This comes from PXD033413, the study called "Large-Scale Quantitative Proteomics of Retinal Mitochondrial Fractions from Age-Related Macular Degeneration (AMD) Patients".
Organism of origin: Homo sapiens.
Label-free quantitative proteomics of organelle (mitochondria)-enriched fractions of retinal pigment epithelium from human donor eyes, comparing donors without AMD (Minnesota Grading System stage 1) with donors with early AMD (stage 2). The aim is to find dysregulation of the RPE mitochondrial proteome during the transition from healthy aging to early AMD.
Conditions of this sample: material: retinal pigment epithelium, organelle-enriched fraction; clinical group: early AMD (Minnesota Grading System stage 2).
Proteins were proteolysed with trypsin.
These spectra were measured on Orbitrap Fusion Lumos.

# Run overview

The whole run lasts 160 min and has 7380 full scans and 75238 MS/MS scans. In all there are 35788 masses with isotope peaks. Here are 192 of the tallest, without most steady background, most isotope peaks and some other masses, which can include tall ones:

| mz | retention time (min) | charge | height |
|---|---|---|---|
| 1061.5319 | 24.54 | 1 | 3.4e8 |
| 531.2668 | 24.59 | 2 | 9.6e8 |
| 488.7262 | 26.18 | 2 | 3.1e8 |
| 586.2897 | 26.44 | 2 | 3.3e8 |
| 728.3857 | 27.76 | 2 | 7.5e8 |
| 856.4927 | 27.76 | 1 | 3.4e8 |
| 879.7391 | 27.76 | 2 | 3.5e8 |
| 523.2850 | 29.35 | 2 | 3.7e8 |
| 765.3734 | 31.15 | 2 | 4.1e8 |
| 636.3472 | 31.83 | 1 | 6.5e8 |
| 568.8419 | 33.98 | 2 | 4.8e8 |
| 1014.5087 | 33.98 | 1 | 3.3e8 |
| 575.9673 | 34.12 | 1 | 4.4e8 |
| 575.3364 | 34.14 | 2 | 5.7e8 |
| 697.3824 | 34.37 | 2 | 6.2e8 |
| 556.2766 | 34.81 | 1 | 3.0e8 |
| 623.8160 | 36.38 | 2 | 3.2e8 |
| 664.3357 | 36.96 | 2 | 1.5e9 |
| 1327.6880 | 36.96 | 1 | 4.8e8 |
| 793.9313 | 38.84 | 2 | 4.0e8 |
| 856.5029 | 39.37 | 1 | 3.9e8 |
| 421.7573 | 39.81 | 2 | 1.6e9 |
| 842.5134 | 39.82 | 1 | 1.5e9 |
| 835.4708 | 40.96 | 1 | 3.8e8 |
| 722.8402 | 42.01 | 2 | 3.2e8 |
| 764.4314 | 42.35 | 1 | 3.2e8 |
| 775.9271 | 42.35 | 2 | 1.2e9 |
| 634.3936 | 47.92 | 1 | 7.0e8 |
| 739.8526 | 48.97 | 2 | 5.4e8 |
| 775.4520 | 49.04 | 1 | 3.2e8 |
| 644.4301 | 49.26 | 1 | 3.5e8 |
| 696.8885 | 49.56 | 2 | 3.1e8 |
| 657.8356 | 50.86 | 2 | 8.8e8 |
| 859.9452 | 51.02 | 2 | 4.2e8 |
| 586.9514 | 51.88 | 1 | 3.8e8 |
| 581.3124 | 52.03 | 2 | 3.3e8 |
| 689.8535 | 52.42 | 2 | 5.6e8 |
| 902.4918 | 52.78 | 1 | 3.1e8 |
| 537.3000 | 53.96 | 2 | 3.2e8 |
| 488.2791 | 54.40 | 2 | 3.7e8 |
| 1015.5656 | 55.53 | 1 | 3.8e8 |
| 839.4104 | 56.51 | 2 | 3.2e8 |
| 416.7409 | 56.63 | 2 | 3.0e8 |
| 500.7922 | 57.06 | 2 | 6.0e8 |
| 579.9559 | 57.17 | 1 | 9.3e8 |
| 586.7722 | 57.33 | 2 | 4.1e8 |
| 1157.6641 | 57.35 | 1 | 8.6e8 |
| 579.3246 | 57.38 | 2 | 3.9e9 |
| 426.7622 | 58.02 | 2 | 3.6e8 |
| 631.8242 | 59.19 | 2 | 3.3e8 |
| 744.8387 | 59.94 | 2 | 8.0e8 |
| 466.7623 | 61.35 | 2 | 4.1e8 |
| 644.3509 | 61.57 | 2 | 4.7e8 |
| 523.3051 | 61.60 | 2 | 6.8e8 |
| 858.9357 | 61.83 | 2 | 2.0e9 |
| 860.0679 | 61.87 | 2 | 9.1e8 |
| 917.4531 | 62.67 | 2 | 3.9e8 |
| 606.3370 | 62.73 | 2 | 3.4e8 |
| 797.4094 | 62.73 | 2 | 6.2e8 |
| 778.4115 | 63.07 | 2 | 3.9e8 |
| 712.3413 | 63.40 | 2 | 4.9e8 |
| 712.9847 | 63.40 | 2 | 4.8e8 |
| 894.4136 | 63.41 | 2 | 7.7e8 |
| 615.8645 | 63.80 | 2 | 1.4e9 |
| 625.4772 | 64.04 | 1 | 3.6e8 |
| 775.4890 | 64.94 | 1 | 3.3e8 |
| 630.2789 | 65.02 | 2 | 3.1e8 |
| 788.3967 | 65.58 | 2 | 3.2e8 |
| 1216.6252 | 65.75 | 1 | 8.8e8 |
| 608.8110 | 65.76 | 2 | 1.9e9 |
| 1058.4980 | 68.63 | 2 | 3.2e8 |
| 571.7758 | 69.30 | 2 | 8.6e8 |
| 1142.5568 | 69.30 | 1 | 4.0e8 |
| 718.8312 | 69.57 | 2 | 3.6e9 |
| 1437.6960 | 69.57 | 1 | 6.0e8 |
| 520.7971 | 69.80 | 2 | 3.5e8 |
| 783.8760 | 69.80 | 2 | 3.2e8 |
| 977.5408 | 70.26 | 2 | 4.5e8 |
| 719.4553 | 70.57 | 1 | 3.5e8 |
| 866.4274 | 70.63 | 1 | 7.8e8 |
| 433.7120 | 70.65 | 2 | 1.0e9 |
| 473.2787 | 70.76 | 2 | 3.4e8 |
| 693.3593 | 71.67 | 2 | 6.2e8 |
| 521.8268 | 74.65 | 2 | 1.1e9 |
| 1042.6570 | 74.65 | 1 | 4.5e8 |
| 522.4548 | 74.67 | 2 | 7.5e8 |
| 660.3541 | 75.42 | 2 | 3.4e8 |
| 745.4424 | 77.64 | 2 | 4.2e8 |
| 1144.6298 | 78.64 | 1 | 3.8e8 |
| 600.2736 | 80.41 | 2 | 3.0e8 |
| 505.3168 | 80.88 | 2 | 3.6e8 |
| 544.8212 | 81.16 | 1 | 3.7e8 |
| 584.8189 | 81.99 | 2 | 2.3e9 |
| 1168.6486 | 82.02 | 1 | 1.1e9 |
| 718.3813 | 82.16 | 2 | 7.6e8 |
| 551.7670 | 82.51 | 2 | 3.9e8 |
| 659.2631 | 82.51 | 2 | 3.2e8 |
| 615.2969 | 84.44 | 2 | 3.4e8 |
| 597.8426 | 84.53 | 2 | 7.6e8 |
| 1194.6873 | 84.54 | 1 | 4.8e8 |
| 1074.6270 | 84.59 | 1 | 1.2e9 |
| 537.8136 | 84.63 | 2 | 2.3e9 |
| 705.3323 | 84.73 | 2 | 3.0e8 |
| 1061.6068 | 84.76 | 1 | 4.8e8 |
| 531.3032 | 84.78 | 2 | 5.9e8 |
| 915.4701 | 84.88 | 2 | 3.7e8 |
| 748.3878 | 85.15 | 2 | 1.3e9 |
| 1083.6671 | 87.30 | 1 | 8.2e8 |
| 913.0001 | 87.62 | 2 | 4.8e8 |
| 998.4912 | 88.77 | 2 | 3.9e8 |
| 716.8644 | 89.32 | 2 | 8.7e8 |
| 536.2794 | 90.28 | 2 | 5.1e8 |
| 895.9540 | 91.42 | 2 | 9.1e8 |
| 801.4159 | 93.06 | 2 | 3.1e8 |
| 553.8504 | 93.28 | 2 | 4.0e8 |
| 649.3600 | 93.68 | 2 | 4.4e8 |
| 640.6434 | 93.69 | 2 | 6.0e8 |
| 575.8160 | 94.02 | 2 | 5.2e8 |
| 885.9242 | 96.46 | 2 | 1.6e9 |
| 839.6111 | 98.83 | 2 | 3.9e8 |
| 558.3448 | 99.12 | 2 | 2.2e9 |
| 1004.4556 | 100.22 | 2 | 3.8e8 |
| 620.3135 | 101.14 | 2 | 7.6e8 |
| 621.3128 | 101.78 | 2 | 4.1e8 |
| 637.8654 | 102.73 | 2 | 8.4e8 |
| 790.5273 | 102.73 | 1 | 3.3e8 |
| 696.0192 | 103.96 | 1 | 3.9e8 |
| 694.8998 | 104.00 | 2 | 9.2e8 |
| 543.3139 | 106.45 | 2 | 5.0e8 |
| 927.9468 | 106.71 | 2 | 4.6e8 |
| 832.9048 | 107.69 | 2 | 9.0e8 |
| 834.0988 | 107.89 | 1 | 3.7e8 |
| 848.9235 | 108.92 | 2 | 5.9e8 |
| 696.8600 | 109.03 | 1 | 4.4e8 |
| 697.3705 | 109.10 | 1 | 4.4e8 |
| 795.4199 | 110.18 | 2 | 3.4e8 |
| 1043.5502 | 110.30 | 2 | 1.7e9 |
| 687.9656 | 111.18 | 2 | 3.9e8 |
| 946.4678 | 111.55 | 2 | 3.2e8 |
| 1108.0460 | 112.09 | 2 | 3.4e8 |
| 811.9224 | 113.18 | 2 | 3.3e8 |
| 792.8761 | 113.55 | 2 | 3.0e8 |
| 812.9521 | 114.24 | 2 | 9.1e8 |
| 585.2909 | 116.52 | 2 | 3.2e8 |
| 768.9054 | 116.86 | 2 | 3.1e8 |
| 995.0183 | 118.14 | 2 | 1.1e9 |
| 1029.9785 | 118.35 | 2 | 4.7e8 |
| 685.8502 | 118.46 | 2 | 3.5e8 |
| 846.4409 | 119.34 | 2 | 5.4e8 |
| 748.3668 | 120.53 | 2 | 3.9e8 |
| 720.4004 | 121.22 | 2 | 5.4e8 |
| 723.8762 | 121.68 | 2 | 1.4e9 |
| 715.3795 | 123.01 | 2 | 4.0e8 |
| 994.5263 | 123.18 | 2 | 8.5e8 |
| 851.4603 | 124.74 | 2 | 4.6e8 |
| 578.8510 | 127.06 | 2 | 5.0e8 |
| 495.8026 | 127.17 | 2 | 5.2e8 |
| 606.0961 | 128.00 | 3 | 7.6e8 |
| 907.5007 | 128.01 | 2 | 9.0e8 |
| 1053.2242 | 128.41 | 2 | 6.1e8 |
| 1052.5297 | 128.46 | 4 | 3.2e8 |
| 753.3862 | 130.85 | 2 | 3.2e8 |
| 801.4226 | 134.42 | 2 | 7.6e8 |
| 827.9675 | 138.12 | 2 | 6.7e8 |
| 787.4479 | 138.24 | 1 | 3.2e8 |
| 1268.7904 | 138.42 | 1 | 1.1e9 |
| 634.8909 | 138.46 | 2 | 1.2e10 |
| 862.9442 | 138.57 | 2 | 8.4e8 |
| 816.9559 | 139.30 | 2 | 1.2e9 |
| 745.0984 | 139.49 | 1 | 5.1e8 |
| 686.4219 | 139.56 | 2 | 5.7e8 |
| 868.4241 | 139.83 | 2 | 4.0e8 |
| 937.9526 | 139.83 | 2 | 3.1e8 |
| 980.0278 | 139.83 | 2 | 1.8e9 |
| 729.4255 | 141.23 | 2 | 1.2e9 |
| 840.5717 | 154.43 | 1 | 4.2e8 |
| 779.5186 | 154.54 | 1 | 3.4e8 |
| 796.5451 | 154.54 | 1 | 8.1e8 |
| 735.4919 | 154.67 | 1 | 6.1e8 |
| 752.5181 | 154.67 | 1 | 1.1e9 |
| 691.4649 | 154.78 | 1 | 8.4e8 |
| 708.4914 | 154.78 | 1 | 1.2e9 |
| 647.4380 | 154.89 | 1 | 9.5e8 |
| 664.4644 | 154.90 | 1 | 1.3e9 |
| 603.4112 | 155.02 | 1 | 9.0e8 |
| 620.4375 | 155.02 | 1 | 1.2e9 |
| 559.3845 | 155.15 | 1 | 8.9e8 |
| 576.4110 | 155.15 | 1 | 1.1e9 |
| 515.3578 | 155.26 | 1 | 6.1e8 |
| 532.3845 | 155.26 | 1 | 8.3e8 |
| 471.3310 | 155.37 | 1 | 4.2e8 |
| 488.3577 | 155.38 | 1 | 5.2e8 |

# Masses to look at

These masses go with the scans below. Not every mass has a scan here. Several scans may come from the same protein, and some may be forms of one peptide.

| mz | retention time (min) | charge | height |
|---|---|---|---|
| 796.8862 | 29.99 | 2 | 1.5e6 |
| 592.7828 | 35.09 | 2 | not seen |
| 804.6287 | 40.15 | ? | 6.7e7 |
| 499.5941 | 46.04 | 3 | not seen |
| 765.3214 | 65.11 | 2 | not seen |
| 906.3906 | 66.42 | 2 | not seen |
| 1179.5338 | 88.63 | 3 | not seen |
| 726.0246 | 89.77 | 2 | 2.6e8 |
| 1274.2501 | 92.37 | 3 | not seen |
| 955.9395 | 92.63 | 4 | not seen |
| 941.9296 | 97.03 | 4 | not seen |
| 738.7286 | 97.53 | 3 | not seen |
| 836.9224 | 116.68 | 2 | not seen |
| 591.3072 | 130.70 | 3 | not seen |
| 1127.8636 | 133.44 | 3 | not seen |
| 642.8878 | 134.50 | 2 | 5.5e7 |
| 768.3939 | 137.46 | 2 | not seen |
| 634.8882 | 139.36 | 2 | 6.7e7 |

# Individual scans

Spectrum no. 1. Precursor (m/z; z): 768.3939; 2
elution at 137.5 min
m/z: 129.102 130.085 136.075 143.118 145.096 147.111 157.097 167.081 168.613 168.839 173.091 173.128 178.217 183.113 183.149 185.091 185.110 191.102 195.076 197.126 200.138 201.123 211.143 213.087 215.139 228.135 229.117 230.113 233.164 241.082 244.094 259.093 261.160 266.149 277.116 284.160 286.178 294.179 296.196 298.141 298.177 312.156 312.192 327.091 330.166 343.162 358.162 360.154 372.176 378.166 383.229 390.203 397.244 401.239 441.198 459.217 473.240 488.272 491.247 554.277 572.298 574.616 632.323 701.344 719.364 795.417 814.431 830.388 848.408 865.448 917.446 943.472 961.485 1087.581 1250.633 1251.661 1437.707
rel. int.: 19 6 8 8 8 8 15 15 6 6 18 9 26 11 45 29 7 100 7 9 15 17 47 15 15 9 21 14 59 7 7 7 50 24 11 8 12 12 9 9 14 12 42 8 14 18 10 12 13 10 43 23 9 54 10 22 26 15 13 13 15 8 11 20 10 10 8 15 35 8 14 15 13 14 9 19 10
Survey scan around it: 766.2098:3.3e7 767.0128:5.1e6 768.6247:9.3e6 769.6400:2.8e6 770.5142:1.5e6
Shortlist:
1. LFETVEELSSPLTA [confident]
Protein: Retinoid isomerohydrolase (RPE65, Q16518)
Matched peaks: 173.09 y2-18, 191.10 y2, 233.16 a2, 261.16 b2, 286.18 y3-18, 294.18 int PLT-18, 298.18 int SPL, 312.16 int ETV-18, 312.19 int PLT, 330.17 int ETV, 358.16 int VEE, 360.15 int FET-18, 372.18 int EEL, 378.17 int FET, 383.23 y4-18, 390.20 b3, 401.24 y4, 473.24 b4-18, 488.27 y5, 491.25 b4, 572.30 b5-18, 701.34 b6-18, 719.36 b6, 830.39 b7-18, 848.41 b7, 943.47 b8-18, 961.49 b8

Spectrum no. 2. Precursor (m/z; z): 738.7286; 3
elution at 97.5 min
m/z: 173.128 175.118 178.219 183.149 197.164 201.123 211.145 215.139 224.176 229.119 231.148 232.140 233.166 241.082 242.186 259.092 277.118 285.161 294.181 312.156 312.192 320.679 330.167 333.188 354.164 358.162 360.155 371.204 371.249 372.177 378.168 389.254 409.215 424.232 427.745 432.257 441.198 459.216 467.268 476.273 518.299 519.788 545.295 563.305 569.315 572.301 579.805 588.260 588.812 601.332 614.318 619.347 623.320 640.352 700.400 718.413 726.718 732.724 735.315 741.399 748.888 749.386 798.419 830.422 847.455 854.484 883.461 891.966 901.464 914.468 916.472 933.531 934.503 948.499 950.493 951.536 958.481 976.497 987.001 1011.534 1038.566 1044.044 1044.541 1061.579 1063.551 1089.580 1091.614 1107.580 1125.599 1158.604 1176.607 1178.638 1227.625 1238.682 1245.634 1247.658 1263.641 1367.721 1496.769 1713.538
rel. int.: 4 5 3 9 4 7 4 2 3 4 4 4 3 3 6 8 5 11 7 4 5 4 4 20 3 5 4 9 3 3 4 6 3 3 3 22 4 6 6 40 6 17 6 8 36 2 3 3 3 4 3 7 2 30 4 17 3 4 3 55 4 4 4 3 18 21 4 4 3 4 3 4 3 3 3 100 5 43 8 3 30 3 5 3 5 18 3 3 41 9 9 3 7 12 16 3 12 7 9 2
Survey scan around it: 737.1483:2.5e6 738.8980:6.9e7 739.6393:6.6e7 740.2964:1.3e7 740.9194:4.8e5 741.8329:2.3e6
Shortlist:
1. KLFETVEELSSPLTAHVTGR [confident]
Protein: Retinoid isomerohydrolase (RPE65, Q16518)
Matched peaks: 173.13 int TV-28, 175.12 y1, 183.15 int PL-28, 201.12 int TV, 211.15 int PL, 215.14 int LT, 224.18 b2-18, 229.12 int VE, 232.14 y2, 241.08 int EE-18, 242.19 b2, 259.09 int EE, 277.12 int FE, 285.16 y5^2, 294.18 int PLT-18, 312.16 int ETV-18, 312.19 int PLT, 320.68 y6^2, 330.17 int ETV, 333.19 y3, 354.16 int EEL-18, 358.16 int VEE, 360.16 int FET-18, 371.20 y7^2, 372.18 int EEL, 378.17 int FET, 389.25 b3, 424.23 b7^2, 427.75 y8^2, 432.26 y4, 467.27 y9-18^2, 476.27 y9^2, 518.30 b4, 519.79 y10^2, 545.30 b9^2, 563.31 y11^2, 569.32 y5, 579.81 b10-18^2, 588.81 b10^2, 601.33 b5-18, 619.35 b5, 623.32 y6-17, 640.35 y6, 700.40 b6-18, 718.41 b6, 732.72 parent-18^3, 741.40 y7, 748.89 y14^2, 749.39 y14^2 isotope, 798.42 y15^2, 830.42 b7-17, 847.46 b7, 854.48 y8, 883.46 b16-17^2, 891.97 b16^2, 933.53 y9-18, 934.50 y9-17, 948.50 a8, 951.54 y9, 958.48 b8-18, 976.50 b8, 987.00 y18^2, 1011.53 b19-18^2, 1038.57 y10, 1089.58 b9, 1107.58 y11-18, 1125.60 y11, 1158.60 b10-18, 1176.61 b10, 1238.68 y12, 1245.63 b11-18, 1263.64 b11, 1367.72 y13, 1496.77 y14

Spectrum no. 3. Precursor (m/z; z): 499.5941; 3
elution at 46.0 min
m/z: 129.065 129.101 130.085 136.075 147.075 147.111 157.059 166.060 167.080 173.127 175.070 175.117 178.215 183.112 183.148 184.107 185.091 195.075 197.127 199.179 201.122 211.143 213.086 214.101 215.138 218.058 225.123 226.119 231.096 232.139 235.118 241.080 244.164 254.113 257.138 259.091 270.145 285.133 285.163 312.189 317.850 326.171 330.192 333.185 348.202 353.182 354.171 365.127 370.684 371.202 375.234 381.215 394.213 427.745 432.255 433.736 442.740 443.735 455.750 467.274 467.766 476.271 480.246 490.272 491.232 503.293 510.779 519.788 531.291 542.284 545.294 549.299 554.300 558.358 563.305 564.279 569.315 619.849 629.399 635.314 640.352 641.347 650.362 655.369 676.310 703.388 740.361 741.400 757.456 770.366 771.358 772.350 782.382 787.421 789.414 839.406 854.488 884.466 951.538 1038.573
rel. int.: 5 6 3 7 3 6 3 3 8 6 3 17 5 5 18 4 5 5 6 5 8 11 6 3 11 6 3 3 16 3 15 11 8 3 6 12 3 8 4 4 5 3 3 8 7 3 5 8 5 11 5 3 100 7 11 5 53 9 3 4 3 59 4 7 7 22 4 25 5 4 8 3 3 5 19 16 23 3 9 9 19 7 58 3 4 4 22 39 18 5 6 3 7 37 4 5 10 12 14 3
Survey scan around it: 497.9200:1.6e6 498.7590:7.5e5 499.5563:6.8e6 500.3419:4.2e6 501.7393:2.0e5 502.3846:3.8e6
Against scan 2, this peptide measures about 717.40 Da lighter. Shared peaks include scan 2's y7^2, y8, y8^2, y9, y9^2, y10, y10^2 and y11^2. Moved by the same mass: that scan's b8 to 259.09 (b2 here).
Shortlist:
1. EELSSPLTAHVTGR [confident]
Protein: Retinoid isomerohydrolase (RPE65, Q16518)
Matched peaks: 175.12 y1, 231.10 a2, 232.14 y2, 241.08 b2-18, 259.09 b2, 285.16 y5^2, 312.19 int PLT, 333.19 y3, 354.17 b3-18, 371.20 y7^2, 427.75 y8^2, 432.26 y4, 467.27 y9-18^2, 467.77 y9-17^2, 476.27 y9^2, 510.78 y10-18^2, 519.79 y10^2, 554.30 y11-18^2, 563.31 y11^2, 569.32 y5, 619.85 y12^2, 640.35 y6, 741.40 y7, 839.41 b8-18, 854.49 y8, 951.54 y9, 1038.57 y10

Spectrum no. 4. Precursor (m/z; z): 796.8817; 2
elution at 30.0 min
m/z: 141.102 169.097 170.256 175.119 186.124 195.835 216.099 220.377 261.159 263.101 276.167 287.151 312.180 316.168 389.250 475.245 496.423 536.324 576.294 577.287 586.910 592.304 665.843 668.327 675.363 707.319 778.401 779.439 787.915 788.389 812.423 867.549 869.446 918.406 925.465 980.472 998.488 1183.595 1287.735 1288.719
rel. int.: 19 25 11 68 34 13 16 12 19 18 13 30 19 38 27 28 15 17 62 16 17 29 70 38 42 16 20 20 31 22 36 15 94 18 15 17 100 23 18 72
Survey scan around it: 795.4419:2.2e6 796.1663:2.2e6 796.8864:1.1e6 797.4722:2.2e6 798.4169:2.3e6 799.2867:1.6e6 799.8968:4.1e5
Shortlist:
1. FDFK[Carbamidomethyl]EGHVTYHR [leaning]
Protein: Retinoid isomerohydrolase (RPE65, Q16518), if the peptide is right
Matched peaks: 175.12 y1, 263.10 b2, 312.18 y2, 475.25 y3, 576.29 y4, 577.29 b4-18, 592.30 y9^2, 665.84 y10^2, 675.36 y5, 812.42 y6, 869.45 y7, 980.47 y8-18, 998.49 y8, 1183.60 y9

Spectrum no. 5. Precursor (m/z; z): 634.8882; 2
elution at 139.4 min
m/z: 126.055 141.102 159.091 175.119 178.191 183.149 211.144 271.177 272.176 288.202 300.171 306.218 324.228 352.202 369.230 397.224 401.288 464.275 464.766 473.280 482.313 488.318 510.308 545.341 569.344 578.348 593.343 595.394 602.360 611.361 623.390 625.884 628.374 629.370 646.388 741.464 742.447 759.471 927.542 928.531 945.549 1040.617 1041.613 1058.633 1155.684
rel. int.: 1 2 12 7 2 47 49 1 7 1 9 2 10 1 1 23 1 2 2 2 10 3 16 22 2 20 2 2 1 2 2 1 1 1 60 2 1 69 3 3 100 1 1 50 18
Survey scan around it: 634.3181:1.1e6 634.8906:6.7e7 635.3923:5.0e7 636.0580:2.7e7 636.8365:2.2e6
Shortlist:
1. IPLWLTGSLLR [confident]
Protein: Retinoid isomerohydrolase (RPE65, Q16518)
Matched peaks: 159.09 Imm-W, 175.12 y1, 183.15 a2, 211.14 b2, 271.18 y2-17, 272.18 int LW-28, 288.20 y2, 300.17 int LW, 306.22 b3-18, 324.23 b3, 397.22 int PLW, 401.29 y3, 464.28 y8-18^2, 464.77 y8-17^2, 473.28 y8^2, 482.31 a4, 488.32 y4, 510.31 b4, 545.34 y5, 569.34 y10-18^2, 578.35 y10^2, 595.39 a5, 623.39 b5, 625.88 parent-18^2, 628.37 y6-18, 646.39 y6, 741.46 y7-18, 742.45 y7-17, 759.47 y7, 927.54 y8-18, 928.53 y8-17, 945.55 y8, 1040.62 y9-18, 1041.61 y9-17, 1058.63 y9, 1155.68 y10

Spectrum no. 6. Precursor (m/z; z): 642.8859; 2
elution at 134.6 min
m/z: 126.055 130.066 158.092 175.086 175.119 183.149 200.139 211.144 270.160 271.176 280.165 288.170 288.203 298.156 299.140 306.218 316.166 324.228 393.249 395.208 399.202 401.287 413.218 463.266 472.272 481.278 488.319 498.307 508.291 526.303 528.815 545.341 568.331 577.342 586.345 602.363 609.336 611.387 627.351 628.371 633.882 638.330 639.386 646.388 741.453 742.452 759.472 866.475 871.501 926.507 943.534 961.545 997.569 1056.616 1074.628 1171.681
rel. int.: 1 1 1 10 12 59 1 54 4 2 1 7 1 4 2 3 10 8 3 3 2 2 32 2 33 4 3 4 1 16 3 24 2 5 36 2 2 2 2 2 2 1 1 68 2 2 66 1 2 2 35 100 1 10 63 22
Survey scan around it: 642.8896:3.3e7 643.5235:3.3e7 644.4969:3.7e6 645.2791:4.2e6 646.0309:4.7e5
Relative to scan 5, this peptide measures about 16.00 Da heavier. The peaks in common include scan 5's b3, y1, y2, y3, y4, y5, y6 and y7. Shifted by that mass, divided by the ion's charge: that scan's b4 to 526.30, b5 to 639.39, y8 to 961.55, y8^2 to 481.28, y9 to 1074.63.
Shortlist:
1. IPLW[Oxidation]LTGSLLR [fairly confident]
Protein: Retinoid isomerohydrolase (RPE65, Q16518)
Matched peaks: 158.09 y1-17, 175.12 y1, 183.15 a2, 211.14 b2, 271.18 y2-17, 288.17 int LW[Oxidation]-28, 288.20 y2, 306.22 b3-18, 316.17 int LW[Oxidation], 324.23 b3, 401.29 y3, 413.22 int PLW[Oxidation], 472.27 y8-18^2, 481.28 y8^2, 488.32 y4, 498.31 a4, 508.29 b4-18, 526.30 b4, 528.82 y9-18^2, 545.34 y5, 577.34 y10-18^2, 586.35 y10^2, 611.39 a5, 627.35 int PLW[Oxidation]LT, 628.37 y6-18, 633.88 parent-18^2, 639.39 b5, 646.39 y6, 742.45 y7-17, 759.47 y7, 866.48 b8-18, 943.53 y8-18, 961.55 y8, 997.57 b9, 1056.62 y9-18, 1074.63 y9, 1171.68 y10

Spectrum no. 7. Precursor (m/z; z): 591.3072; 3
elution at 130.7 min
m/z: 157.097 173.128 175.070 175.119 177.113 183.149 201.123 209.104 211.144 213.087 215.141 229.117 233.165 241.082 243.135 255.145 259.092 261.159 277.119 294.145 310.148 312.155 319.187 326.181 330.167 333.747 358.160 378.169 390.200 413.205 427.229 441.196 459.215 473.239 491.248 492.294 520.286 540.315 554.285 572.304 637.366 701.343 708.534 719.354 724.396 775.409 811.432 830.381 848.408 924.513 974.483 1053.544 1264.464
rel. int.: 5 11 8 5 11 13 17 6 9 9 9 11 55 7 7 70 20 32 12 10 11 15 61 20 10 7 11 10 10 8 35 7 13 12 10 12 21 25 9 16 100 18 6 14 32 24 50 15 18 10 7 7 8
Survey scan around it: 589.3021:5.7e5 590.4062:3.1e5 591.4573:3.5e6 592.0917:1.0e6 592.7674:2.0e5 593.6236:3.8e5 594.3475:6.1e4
Compared with scan 1, the neutral mass is about 236.13 Da heavier. Recurring here: scan 1's b2, b3, b4, b6 and b7. Moved by the same mass: scan 1's y2 to 427.23 (y4 here), y4 to 637.37 (y6 here), y5 to 724.40 (y7 here).
Shortlist:
1. LFETVEELSSPLTAHV [confident]
Protein: Retinoid isomerohydrolase (RPE65, Q16518)
Matched peaks: 173.13 int TV-28, 175.07 int SS, 183.15 int PL-28, 201.12 int TV, 209.10 int AH, 211.14 int PL, 215.14 int LT, 229.12 int VE, 233.17 a2, 241.08 int EE-18, 243.14 int EL, 255.15 y2, 259.09 int EE, 261.16 b2, 277.12 int FE, 310.15 int TAH, 312.16 int ETV-18, 319.19 y6^2, 326.18 y3, 330.17 int ETV, 358.16 int VEE, 390.20 b3, 427.23 y4, 473.24 b4-18, 491.25 b4, 520.29 int PLTAH, 540.32 y5, 572.30 b5-18, 637.37 y6, 701.34 b6-18, 719.35 b6, 724.40 y7, 811.43 y8, 830.38 b7-18, 848.41 b7, 924.51 y9, 1053.54 y10

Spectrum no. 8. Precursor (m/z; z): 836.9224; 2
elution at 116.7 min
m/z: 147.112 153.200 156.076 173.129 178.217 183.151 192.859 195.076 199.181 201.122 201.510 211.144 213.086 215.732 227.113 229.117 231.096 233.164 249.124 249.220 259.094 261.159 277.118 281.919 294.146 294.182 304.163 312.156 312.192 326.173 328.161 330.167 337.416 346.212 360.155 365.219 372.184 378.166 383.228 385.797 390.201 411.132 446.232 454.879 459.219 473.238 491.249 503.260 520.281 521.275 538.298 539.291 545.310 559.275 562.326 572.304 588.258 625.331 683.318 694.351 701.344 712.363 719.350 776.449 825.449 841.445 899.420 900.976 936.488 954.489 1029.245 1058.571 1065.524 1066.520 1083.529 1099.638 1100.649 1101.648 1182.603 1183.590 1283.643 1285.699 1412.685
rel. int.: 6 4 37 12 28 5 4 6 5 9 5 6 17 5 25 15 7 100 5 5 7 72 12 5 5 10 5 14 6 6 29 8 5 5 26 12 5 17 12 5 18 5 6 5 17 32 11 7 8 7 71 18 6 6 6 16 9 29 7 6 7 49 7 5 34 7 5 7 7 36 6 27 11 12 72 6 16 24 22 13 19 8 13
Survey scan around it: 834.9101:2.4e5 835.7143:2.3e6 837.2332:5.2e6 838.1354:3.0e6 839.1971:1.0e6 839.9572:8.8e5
Against scan 7, the neutral mass is about 99.07 Da lighter. The peaks in common include scan 7's b2, b3 and b4. Moved by the same mass: that scan's y2 to 156.08 (y1 here), y3 to 227.11 (y2 here), y4 to 328.16 (y3 here), y6 to 538.30 (y5 here), y7 to 625.33 (y6 here).
Shortlist:
1. LFETVEELSSPLTAH [confident]
Protein: Retinoid isomerohydrolase (RPE65, Q16518)
Matched peaks: 156.08 y1, 173.13 int TV-28, 183.15 int PL-28, 201.12 int TV, 211.14 int PL, 213.09 int ET-18, 227.11 y2, 229.12 int VE, 231.10 int ET, 233.16 a2, 249.12 int FE-28, 259.09 int EE, 261.16 b2, 277.12 int FE, 294.18 int PLT-18, 312.16 int ETV-18, 312.19 int PLT, 328.16 y3, 330.17 int ETV, 360.16 int FET-18, 378.17 int FET, 383.23 int PLTA, 390.20 b3, 473.24 b4-18, 491.25 b4, 520.28 y5-18, 538.30 y5, 572.30 b5-18, 625.33 y6, 694.35 y7-18, 701.34 b6-18, 712.36 y7, 825.45 y8, 954.49 y9, 1065.52 y10-18, 1066.52 y10-18 isotope, 1083.53 y10, 1182.60 y11, 1283.64 y12, 1412.69 y13

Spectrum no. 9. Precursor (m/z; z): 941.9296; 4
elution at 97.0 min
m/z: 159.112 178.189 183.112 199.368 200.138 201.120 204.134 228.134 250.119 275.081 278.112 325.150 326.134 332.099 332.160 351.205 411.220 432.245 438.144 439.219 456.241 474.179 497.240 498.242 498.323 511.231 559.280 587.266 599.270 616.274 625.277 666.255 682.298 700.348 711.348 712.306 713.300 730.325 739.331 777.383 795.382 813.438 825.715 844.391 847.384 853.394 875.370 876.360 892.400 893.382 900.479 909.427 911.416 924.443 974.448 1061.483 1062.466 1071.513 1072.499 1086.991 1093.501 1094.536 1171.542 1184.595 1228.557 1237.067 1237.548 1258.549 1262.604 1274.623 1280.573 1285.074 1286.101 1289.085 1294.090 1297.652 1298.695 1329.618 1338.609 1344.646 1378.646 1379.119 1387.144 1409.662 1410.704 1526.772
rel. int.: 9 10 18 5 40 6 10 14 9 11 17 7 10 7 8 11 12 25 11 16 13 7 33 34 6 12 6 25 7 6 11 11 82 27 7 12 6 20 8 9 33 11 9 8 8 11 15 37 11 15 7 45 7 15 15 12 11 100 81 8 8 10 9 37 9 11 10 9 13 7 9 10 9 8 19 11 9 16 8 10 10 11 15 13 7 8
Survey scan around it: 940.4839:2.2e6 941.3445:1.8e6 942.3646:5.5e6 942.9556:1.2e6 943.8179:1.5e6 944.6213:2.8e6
Shortlist:
1. QVDLC[Carbamidomethyl]NYVSVNGATAHPHIEN[Deamidated]DGTVYNIGNC[Carbamidomethyl]FGK [leaning]
2. QVDLC[Carbamidomethyl]NYVSVN[Deamidated]GATAHPHIENDGTVYNIGNC[Carbamidomethyl]FGK [doubtful]
Localization is not certain.
Protein: Retinoid isomerohydrolase (RPE65, Q16518)
Matched peaks for the first candidate: 200.14 a2, 204.13 y2, 228.13 b2, 250.12 int NY-28, 275.08 int C[Carbamidomethyl]N, 278.11 int NY, 325.15 b3-18, 326.13 b3-17, 351.21 y3, 438.14 int C[Carbamidomethyl]NY, 439.22 b4-17, 456.24 b4, 511.23 y4, 616.27 b5, 625.28 y5, 682.30 y6, 712.31 b6-18, 713.30 b6-17, 730.33 b6, 795.38 y7, 875.37 b7-18, 876.36 b7-17, 892.40 y8-17, 893.38 b7, 909.43 y8, 974.45 b8-18, 1061.48 b9-18, 1062.47 b9-17, 1072.50 y9, 1086.99 y19^2, 1094.54 b20-18^2, 1171.54 y10, 1228.56 y23-17^2, 1237.07 y23^2, 1285.07 y24-18^2, 1289.09 b24-17^2, 1294.09 y24^2, 1329.62 y12, 1338.61 b25-17^2, 1378.65 y26-17^2, 1387.14 y26^2

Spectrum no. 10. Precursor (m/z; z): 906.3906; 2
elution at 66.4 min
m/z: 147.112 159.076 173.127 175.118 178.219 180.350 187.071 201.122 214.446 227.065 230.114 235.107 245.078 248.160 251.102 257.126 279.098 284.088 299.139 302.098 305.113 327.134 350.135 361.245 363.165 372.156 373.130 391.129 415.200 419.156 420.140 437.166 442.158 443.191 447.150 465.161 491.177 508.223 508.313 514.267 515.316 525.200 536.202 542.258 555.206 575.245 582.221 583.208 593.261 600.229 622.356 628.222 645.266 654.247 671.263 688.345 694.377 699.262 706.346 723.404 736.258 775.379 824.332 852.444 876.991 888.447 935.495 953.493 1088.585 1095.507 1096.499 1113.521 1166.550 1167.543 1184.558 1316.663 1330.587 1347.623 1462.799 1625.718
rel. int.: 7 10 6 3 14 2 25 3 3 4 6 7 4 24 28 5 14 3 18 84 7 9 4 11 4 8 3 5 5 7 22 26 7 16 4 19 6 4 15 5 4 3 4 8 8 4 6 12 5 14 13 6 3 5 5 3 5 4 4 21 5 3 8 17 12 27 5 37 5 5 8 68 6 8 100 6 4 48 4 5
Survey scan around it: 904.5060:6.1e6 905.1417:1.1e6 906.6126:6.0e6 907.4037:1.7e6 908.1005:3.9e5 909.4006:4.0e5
Shortlist:
1. GEDYYAC[Carbamidomethyl]TETNFITK [confident]
Protein: Retinoid isomerohydrolase (RPE65, Q16518)
Matched peaks: 147.11 y1, 159.08 a2, 187.07 b2, 227.07 int ED-18, 235.11 int YA, 245.08 int ED, 248.16 y2, 251.10 int DY-28, 279.10 int DY, 284.09 b3-18, 299.14 int YY-28, 302.10 b3, 327.13 int YY, 361.25 y3, 363.17 int TNF, 391.13 int C[Carbamidomethyl]TE, 437.17 a4, 442.16 int DYY, 447.15 b4-18, 465.16 b4, 508.31 y4, 600.23 a5, 622.36 y5, 628.22 b5, 671.26 a6, 699.26 b6, 723.40 y6, 852.44 y7, 953.49 y8, 1095.51 y9-18, 1096.50 y9-17, 1113.52 y9, 1166.55 y10-18, 1167.54 y10-17, 1184.56 y10, 1330.59 y11-17, 1347.62 y11, 1625.72 y13

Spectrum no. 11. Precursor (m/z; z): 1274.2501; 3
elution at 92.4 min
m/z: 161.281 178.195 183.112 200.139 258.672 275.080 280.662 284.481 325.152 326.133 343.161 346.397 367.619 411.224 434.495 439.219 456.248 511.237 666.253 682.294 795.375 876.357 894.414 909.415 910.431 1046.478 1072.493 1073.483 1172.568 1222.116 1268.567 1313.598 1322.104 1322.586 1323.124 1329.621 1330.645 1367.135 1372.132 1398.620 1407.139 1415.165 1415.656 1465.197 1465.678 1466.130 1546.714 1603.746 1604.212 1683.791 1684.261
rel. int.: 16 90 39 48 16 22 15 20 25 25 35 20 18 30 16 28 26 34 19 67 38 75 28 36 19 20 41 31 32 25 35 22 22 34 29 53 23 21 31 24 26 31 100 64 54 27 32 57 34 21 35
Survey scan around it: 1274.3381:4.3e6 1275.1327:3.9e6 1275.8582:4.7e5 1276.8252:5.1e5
Shortlist:
1. QVDLC[Carbamidomethyl]NYVSVNGATAHPH[Carbamidomethyl]IENDGTVYNIGNC[Carbamidomethyl]FGK [doubtful]
Protein: Retinoid isomerohydrolase (RPE65, Q16518), if the peptide is right
Matched peaks: 200.14 a2, 325.15 b3-18, 326.13 b3-17, 343.16 b3, 439.22 b4-17, 456.25 b4, 511.24 y4, 682.29 y6, 795.38 y7, 876.36 b7-17, 909.42 y8, 1046.48 y18^2, 1072.49 y9, 1268.57 parent-17^3, 1313.60 y24-17^2, 1322.10 y24^2, 1329.62 y12, 1415.17 y26^2, 1415.66 y26^2 isotope

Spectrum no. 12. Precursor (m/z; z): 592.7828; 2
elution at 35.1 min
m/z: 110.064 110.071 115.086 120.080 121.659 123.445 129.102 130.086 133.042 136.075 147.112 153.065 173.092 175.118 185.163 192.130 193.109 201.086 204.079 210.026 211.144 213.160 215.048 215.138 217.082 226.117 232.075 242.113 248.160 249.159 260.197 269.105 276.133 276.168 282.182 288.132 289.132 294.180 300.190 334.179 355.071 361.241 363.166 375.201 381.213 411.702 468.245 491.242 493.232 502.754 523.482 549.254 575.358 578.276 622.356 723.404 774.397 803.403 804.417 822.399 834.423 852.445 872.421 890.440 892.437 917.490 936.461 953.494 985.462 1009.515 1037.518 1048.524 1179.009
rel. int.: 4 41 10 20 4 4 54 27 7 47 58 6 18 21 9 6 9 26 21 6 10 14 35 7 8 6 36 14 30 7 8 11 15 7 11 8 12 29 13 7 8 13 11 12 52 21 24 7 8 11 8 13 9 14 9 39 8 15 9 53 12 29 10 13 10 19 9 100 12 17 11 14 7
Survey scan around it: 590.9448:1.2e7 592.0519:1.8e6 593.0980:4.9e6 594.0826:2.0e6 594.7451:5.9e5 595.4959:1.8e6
Relative to scan 10, the neutral mass is about 627.22 Da lighter. The peaks in common include that scan's y1, y2, y3, y5, y6, y7 and y8.
Shortlist:
1. AC[Carbamidomethyl]TETNFITK [confident]
Protein: Retinoid isomerohydrolase (RPE65, Q16518)
Matched peaks: 120.08 Imm-F, 129.10 y1-18, 130.09 y1-17, 133.04 Imm-C(cam), 147.11 y1, 204.08 a2, 232.08 b2, 248.16 y2, 361.24 y3, 363.17 int TNF, 375.20 int NFI, 468.25 y8-18^2, 622.36 y5, 723.40 y6, 852.45 y7, 936.46 y8-17, 953.49 y8

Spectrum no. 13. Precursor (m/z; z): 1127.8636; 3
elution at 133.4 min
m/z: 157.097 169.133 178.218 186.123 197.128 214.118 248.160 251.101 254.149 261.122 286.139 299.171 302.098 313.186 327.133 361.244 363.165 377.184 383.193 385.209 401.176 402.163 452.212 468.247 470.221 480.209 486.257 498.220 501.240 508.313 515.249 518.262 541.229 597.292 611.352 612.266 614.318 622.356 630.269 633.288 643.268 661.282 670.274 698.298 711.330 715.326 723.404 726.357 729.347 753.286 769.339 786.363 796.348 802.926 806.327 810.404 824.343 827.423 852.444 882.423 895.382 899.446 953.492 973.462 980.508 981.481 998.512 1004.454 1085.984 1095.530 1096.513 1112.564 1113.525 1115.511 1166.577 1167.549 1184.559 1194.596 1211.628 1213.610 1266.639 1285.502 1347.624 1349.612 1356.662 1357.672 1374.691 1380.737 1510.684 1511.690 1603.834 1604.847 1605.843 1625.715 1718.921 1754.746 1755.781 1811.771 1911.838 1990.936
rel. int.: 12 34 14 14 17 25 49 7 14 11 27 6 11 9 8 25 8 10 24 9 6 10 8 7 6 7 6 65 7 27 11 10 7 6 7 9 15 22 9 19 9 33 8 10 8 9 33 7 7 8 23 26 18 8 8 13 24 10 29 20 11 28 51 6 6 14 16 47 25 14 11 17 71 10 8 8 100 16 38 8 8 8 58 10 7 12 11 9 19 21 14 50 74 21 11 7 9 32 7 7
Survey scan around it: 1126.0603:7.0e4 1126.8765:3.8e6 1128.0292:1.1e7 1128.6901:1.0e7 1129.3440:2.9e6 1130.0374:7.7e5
Relative to scan 10, this peptide measures about 1569.80 Da heavier. The peaks in common include that scan's y5, y6, y7, y8, y9, y10, y11 and y13.
Shortlist:
1. GVEVTDNALVNVYPVGEDYYAC[Carbamidomethyl]TETNFITK [confident]
Protein: Retinoid isomerohydrolase (RPE65, Q16518)
Matched peaks: 157.10 b2, 169.13 int PV-28, 186.12 int VN-28, 197.13 int PV, 214.12 int VN, 248.16 y2, 254.15 int PVG, 261.12 int YP, 286.14 b3, 299.17 int NAL, 302.10 int GED, 313.19 int VNV, 327.13 int YY, 361.24 y3, 363.17 int TNF, 377.18 int NVY, 383.19 int PVGE, 385.21 b4, 402.16 int TDNA, 468.25 b5-18, 486.26 b5, 498.22 int PVGED, 508.31 y4, 622.36 y5, 661.28 int PVGEDY, 698.30 b7-17, 715.33 b7, 723.40 y6, 769.34 b8-17, 786.36 b8, 852.44 y7, 882.42 b9-17, 899.45 b9, 953.49 y8, 980.51 b10-18, 981.48 b10-17, 998.51 b10, 1004.45 y17^2, 1085.98 y18^2, 1095.53 b11-17, 1112.56 b11, 1113.53 y9, 1184.56 y10, 1194.60 b12-17, 1211.63 b12, 1347.62 y11, 1357.67 b13-17, 1374.69 b13, 1510.68 y12, 1511.69 y12 isotope, 1625.72 y13, 1754.75 y14, 1811.77 y15

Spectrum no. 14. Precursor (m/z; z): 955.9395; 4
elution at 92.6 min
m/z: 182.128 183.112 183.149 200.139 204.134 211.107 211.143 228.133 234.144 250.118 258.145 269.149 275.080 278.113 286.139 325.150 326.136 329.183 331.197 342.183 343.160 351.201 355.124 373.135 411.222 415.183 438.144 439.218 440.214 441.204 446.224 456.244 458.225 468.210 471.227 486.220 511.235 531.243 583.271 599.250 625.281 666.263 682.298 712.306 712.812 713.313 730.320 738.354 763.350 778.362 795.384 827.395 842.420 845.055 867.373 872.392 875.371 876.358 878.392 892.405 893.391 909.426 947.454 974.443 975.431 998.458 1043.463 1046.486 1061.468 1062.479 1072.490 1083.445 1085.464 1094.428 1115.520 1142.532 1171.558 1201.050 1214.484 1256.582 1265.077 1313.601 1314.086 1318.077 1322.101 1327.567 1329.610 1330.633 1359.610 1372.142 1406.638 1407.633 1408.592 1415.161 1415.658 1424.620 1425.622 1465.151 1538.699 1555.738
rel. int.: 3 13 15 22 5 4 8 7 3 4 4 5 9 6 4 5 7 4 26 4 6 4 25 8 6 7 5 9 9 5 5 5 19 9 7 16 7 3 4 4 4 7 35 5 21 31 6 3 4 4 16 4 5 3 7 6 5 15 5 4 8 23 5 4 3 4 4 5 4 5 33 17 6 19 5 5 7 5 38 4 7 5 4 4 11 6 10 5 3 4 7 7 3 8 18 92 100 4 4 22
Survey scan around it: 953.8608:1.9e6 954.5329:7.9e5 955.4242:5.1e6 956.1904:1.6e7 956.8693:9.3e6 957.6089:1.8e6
Shortlist:
1. QVDLC[Carbamidomethyl]NYVSVNGATAHPH[Carbamidomethyl]IENDGTVYNIGNC[Carbamidomethyl]FGK [tentative]
2. QVDLC[Carbamidomethyl]NYVSVNGATAH[Carbamidomethyl]PHIENDGTVYNIGNC[Carbamidomethyl]FGK [doubtful]
3. QVDLC[Carbamidomethyl]NYVSVNGATAHPHIE[Carbamidomethyl]NDGTVYNIGNC[Carbamidomethyl]FGK [doubtful]
Localization is not certain.
Protein: Retinoid isomerohydrolase (RPE65, Q16518), if the peptide is right
Matched peaks for the first candidate: 200.14 a2, 204.13 y2, 211.11 b2-17, 228.13 b2, 258.15 int GTV, 325.15 b3-18, 326.14 b3-17, 343.16 b3, 351.20 y3, 438.14 int C[Carbamidomethyl]NY, 439.22 b4-17, 456.24 b4, 511.24 y4, 599.25 b5-17, 625.28 y5, 682.30 y6, 712.31 b6-18, 730.32 b6, 778.36 y7-17, 795.38 y7, 875.37 b7-18, 876.36 b7-17, 892.41 y8-17, 893.39 b7, 909.43 y8, 974.44 b8-18, 975.43 b8-17, 1046.49 y18^2, 1061.47 b9-18, 1062.48 b9-18 isotope, 1072.49 y9, 1171.56 y10, 1201.05 y21^2, 1256.58 y23-17^2, 1265.08 y23^2, 1313.60 y24-17^2, 1322.10 y24^2, 1329.61 y12, 1406.64 y26-17^2, 1415.16 y26^2, 1415.66 y26^2 isotope

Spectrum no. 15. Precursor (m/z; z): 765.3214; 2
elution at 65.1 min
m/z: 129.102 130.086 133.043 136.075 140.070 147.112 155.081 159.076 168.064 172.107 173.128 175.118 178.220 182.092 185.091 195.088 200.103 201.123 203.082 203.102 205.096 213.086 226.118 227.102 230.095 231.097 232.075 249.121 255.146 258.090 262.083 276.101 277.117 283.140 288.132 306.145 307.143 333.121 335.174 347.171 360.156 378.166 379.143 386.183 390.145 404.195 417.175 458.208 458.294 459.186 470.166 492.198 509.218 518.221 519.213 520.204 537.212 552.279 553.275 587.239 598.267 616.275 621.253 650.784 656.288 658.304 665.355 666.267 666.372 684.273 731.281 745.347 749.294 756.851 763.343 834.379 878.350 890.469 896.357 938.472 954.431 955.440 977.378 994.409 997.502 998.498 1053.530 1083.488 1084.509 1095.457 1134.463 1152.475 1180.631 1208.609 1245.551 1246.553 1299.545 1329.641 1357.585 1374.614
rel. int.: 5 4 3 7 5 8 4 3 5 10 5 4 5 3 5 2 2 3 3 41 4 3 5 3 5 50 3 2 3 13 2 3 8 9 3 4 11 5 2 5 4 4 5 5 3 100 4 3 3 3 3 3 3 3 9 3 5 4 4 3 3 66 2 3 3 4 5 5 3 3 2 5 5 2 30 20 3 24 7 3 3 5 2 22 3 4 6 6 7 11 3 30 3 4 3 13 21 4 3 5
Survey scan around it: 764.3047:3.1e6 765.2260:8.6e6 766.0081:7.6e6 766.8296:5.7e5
Shortlist:
1. TEFGTC[Carbamidomethyl]AFPDPC[Carbamidomethyl]K [confident]
Protein: Retinoid isomerohydrolase (RPE65, Q16518)
Matched peaks: 129.10 y1-18, 130.09 y1-17, 133.04 Imm-C(cam), 147.11 y1, 159.08 int GT, 203.10 a2, 205.10 int FG, 213.09 b2-18, 230.10 int PC[Carbamidomethyl]-28, 231.10 b2, 232.08 int C[Carbamidomethyl]A, 249.12 int EF-28, 258.09 int PC[Carbamidomethyl], 262.08 int TC[Carbamidomethyl], 277.12 int EF, 288.13 int FGT-18, 306.15 int FGT, 307.14 y2, 333.12 int TC[Carbamidomethyl]A, 360.16 b3-18, 378.17 b3, 379.14 int C[Carbamidomethyl]AF, 386.18 y3-18, 390.15 int GTC[Carbamidomethyl]A, 404.20 y3, 417.18 b4-18, 470.17 int PDPC[Carbamidomethyl], 518.22 b5-18, 598.27 y5-18, 616.28 y5, 749.29 b7-18, 763.34 y6, 834.38 y7, 896.36 b8-18, 977.38 y8-17, 994.41 y8, 1095.46 y9, 1134.46 y10-18, 1152.48 y10, 1299.55 y11

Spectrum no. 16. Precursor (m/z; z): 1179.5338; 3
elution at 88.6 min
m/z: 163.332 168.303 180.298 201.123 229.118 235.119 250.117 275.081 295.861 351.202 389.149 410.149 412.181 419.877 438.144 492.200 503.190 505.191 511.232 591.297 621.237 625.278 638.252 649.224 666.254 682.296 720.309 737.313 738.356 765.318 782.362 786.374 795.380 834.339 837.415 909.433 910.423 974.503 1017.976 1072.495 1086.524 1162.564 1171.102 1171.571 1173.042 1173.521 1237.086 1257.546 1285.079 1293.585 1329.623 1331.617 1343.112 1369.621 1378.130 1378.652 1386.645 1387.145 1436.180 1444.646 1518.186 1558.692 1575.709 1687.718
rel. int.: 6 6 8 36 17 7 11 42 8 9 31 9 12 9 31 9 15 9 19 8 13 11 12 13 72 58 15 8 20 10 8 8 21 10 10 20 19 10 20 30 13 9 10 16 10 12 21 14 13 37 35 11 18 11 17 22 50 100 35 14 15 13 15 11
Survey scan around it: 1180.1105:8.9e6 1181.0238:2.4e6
Shortlist:
1. DLC[Carbamidomethyl]NYVSVNGATAHPHIENDGTVYNIGNC[Carbamidomethyl]FGK [confident]
Protein: Retinoid isomerohydrolase (RPE65, Q16518)
Matched peaks: 201.12 a2, 229.12 b2, 235.12 int HP, 275.08 int C[Carbamidomethyl]N, 351.20 y3, 389.15 b3, 438.14 int C[Carbamidomethyl]NY, 503.19 b4, 511.23 y4, 625.28 y5, 649.22 b5-17, 666.25 b5, 682.30 y6, 765.32 b6, 795.38 y7, 834.34 b7-18, 909.43 y8, 1017.98 y18^2, 1072.50 y9, 1171.57 y10, 1173.52 parent-18^3, 1285.08 y24-17^2, 1293.59 y24^2, 1329.62 y12, 1343.11 y25^2, 1378.13 y26-17^2, 1386.65 y26^2, 1387.15 y26^2 isotope, 1436.18 y27^2, 1444.65 y13, 1558.69 y14, 1687.72 y15

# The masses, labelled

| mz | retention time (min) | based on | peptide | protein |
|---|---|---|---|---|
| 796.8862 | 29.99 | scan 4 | FDFK[Carbamidomethyl]EGHVTYHR (uncertain) | RPE65, if the peptide is right |
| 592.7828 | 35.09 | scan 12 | AC[Carbamidomethyl]TETNFITK | RPE65 |
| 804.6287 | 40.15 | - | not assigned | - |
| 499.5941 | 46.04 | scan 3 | EELSSPLTAHVTGR | RPE65 |
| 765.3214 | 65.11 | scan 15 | TEFGTC[Carbamidomethyl]AFPDPC[Carbamidomethyl]K | RPE65 |
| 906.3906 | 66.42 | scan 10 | GEDYYAC[Carbamidomethyl]TETNFITK | RPE65 |
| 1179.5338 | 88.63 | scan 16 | DLC[Carbamidomethyl]NYVSVNGATAHPHIENDGTVYNIGNC[Carbamidomethyl]FGK | RPE65 |
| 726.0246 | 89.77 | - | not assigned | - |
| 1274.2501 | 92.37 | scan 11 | QVDLC[Carbamidomethyl]NYVSVNGATAHPH[Carbamidomethyl]IENDGTVYNIGNC[Carbamidomethyl]FGK (only a guess) | RPE65, if the peptide is right |
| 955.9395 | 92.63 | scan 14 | QVDLC[Carbamidomethyl]NYVSVNGATAHPH[Carbamidomethyl]IENDGTVYNIGNC[Carbamidomethyl]FGK (uncertain) | RPE65, if the peptide is right |
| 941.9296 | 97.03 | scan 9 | QVDLC[Carbamidomethyl]NYVSVNGATAHPHIEN[Deamidated]DGTVYNIGNC[Carbamidomethyl]FGK (site uncertain) | RPE65 |
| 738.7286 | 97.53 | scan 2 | KLFETVEELSSPLTAHVTGR | RPE65 |
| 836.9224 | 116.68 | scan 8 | LFETVEELSSPLTAH | RPE65 |
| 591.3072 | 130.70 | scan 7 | LFETVEELSSPLTAHV | RPE65 |
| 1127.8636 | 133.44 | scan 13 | GVEVTDNALVNVYPVGEDYYAC[Carbamidomethyl]TETNFITK | RPE65 |
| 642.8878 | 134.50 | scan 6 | IPLW[Oxidation]LTGSLLR | RPE65 |
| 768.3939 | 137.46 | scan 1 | LFETVEELSSPLTA | RPE65 |
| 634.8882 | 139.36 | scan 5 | IPLWLTGSLLR | RPE65 |

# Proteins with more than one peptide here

- Scans 1, 2, 3, 5, 6, 7, 8, 9, 10, 12, 13, 15 and 16: 12 peptides of Retinoid isomerohydrolase (RPE65, Q16518). These scans cover residues 14-44, 101-113, 125-154 and 165-198 of its 533 residues. Scans 4, 11 and 14 may belong here too.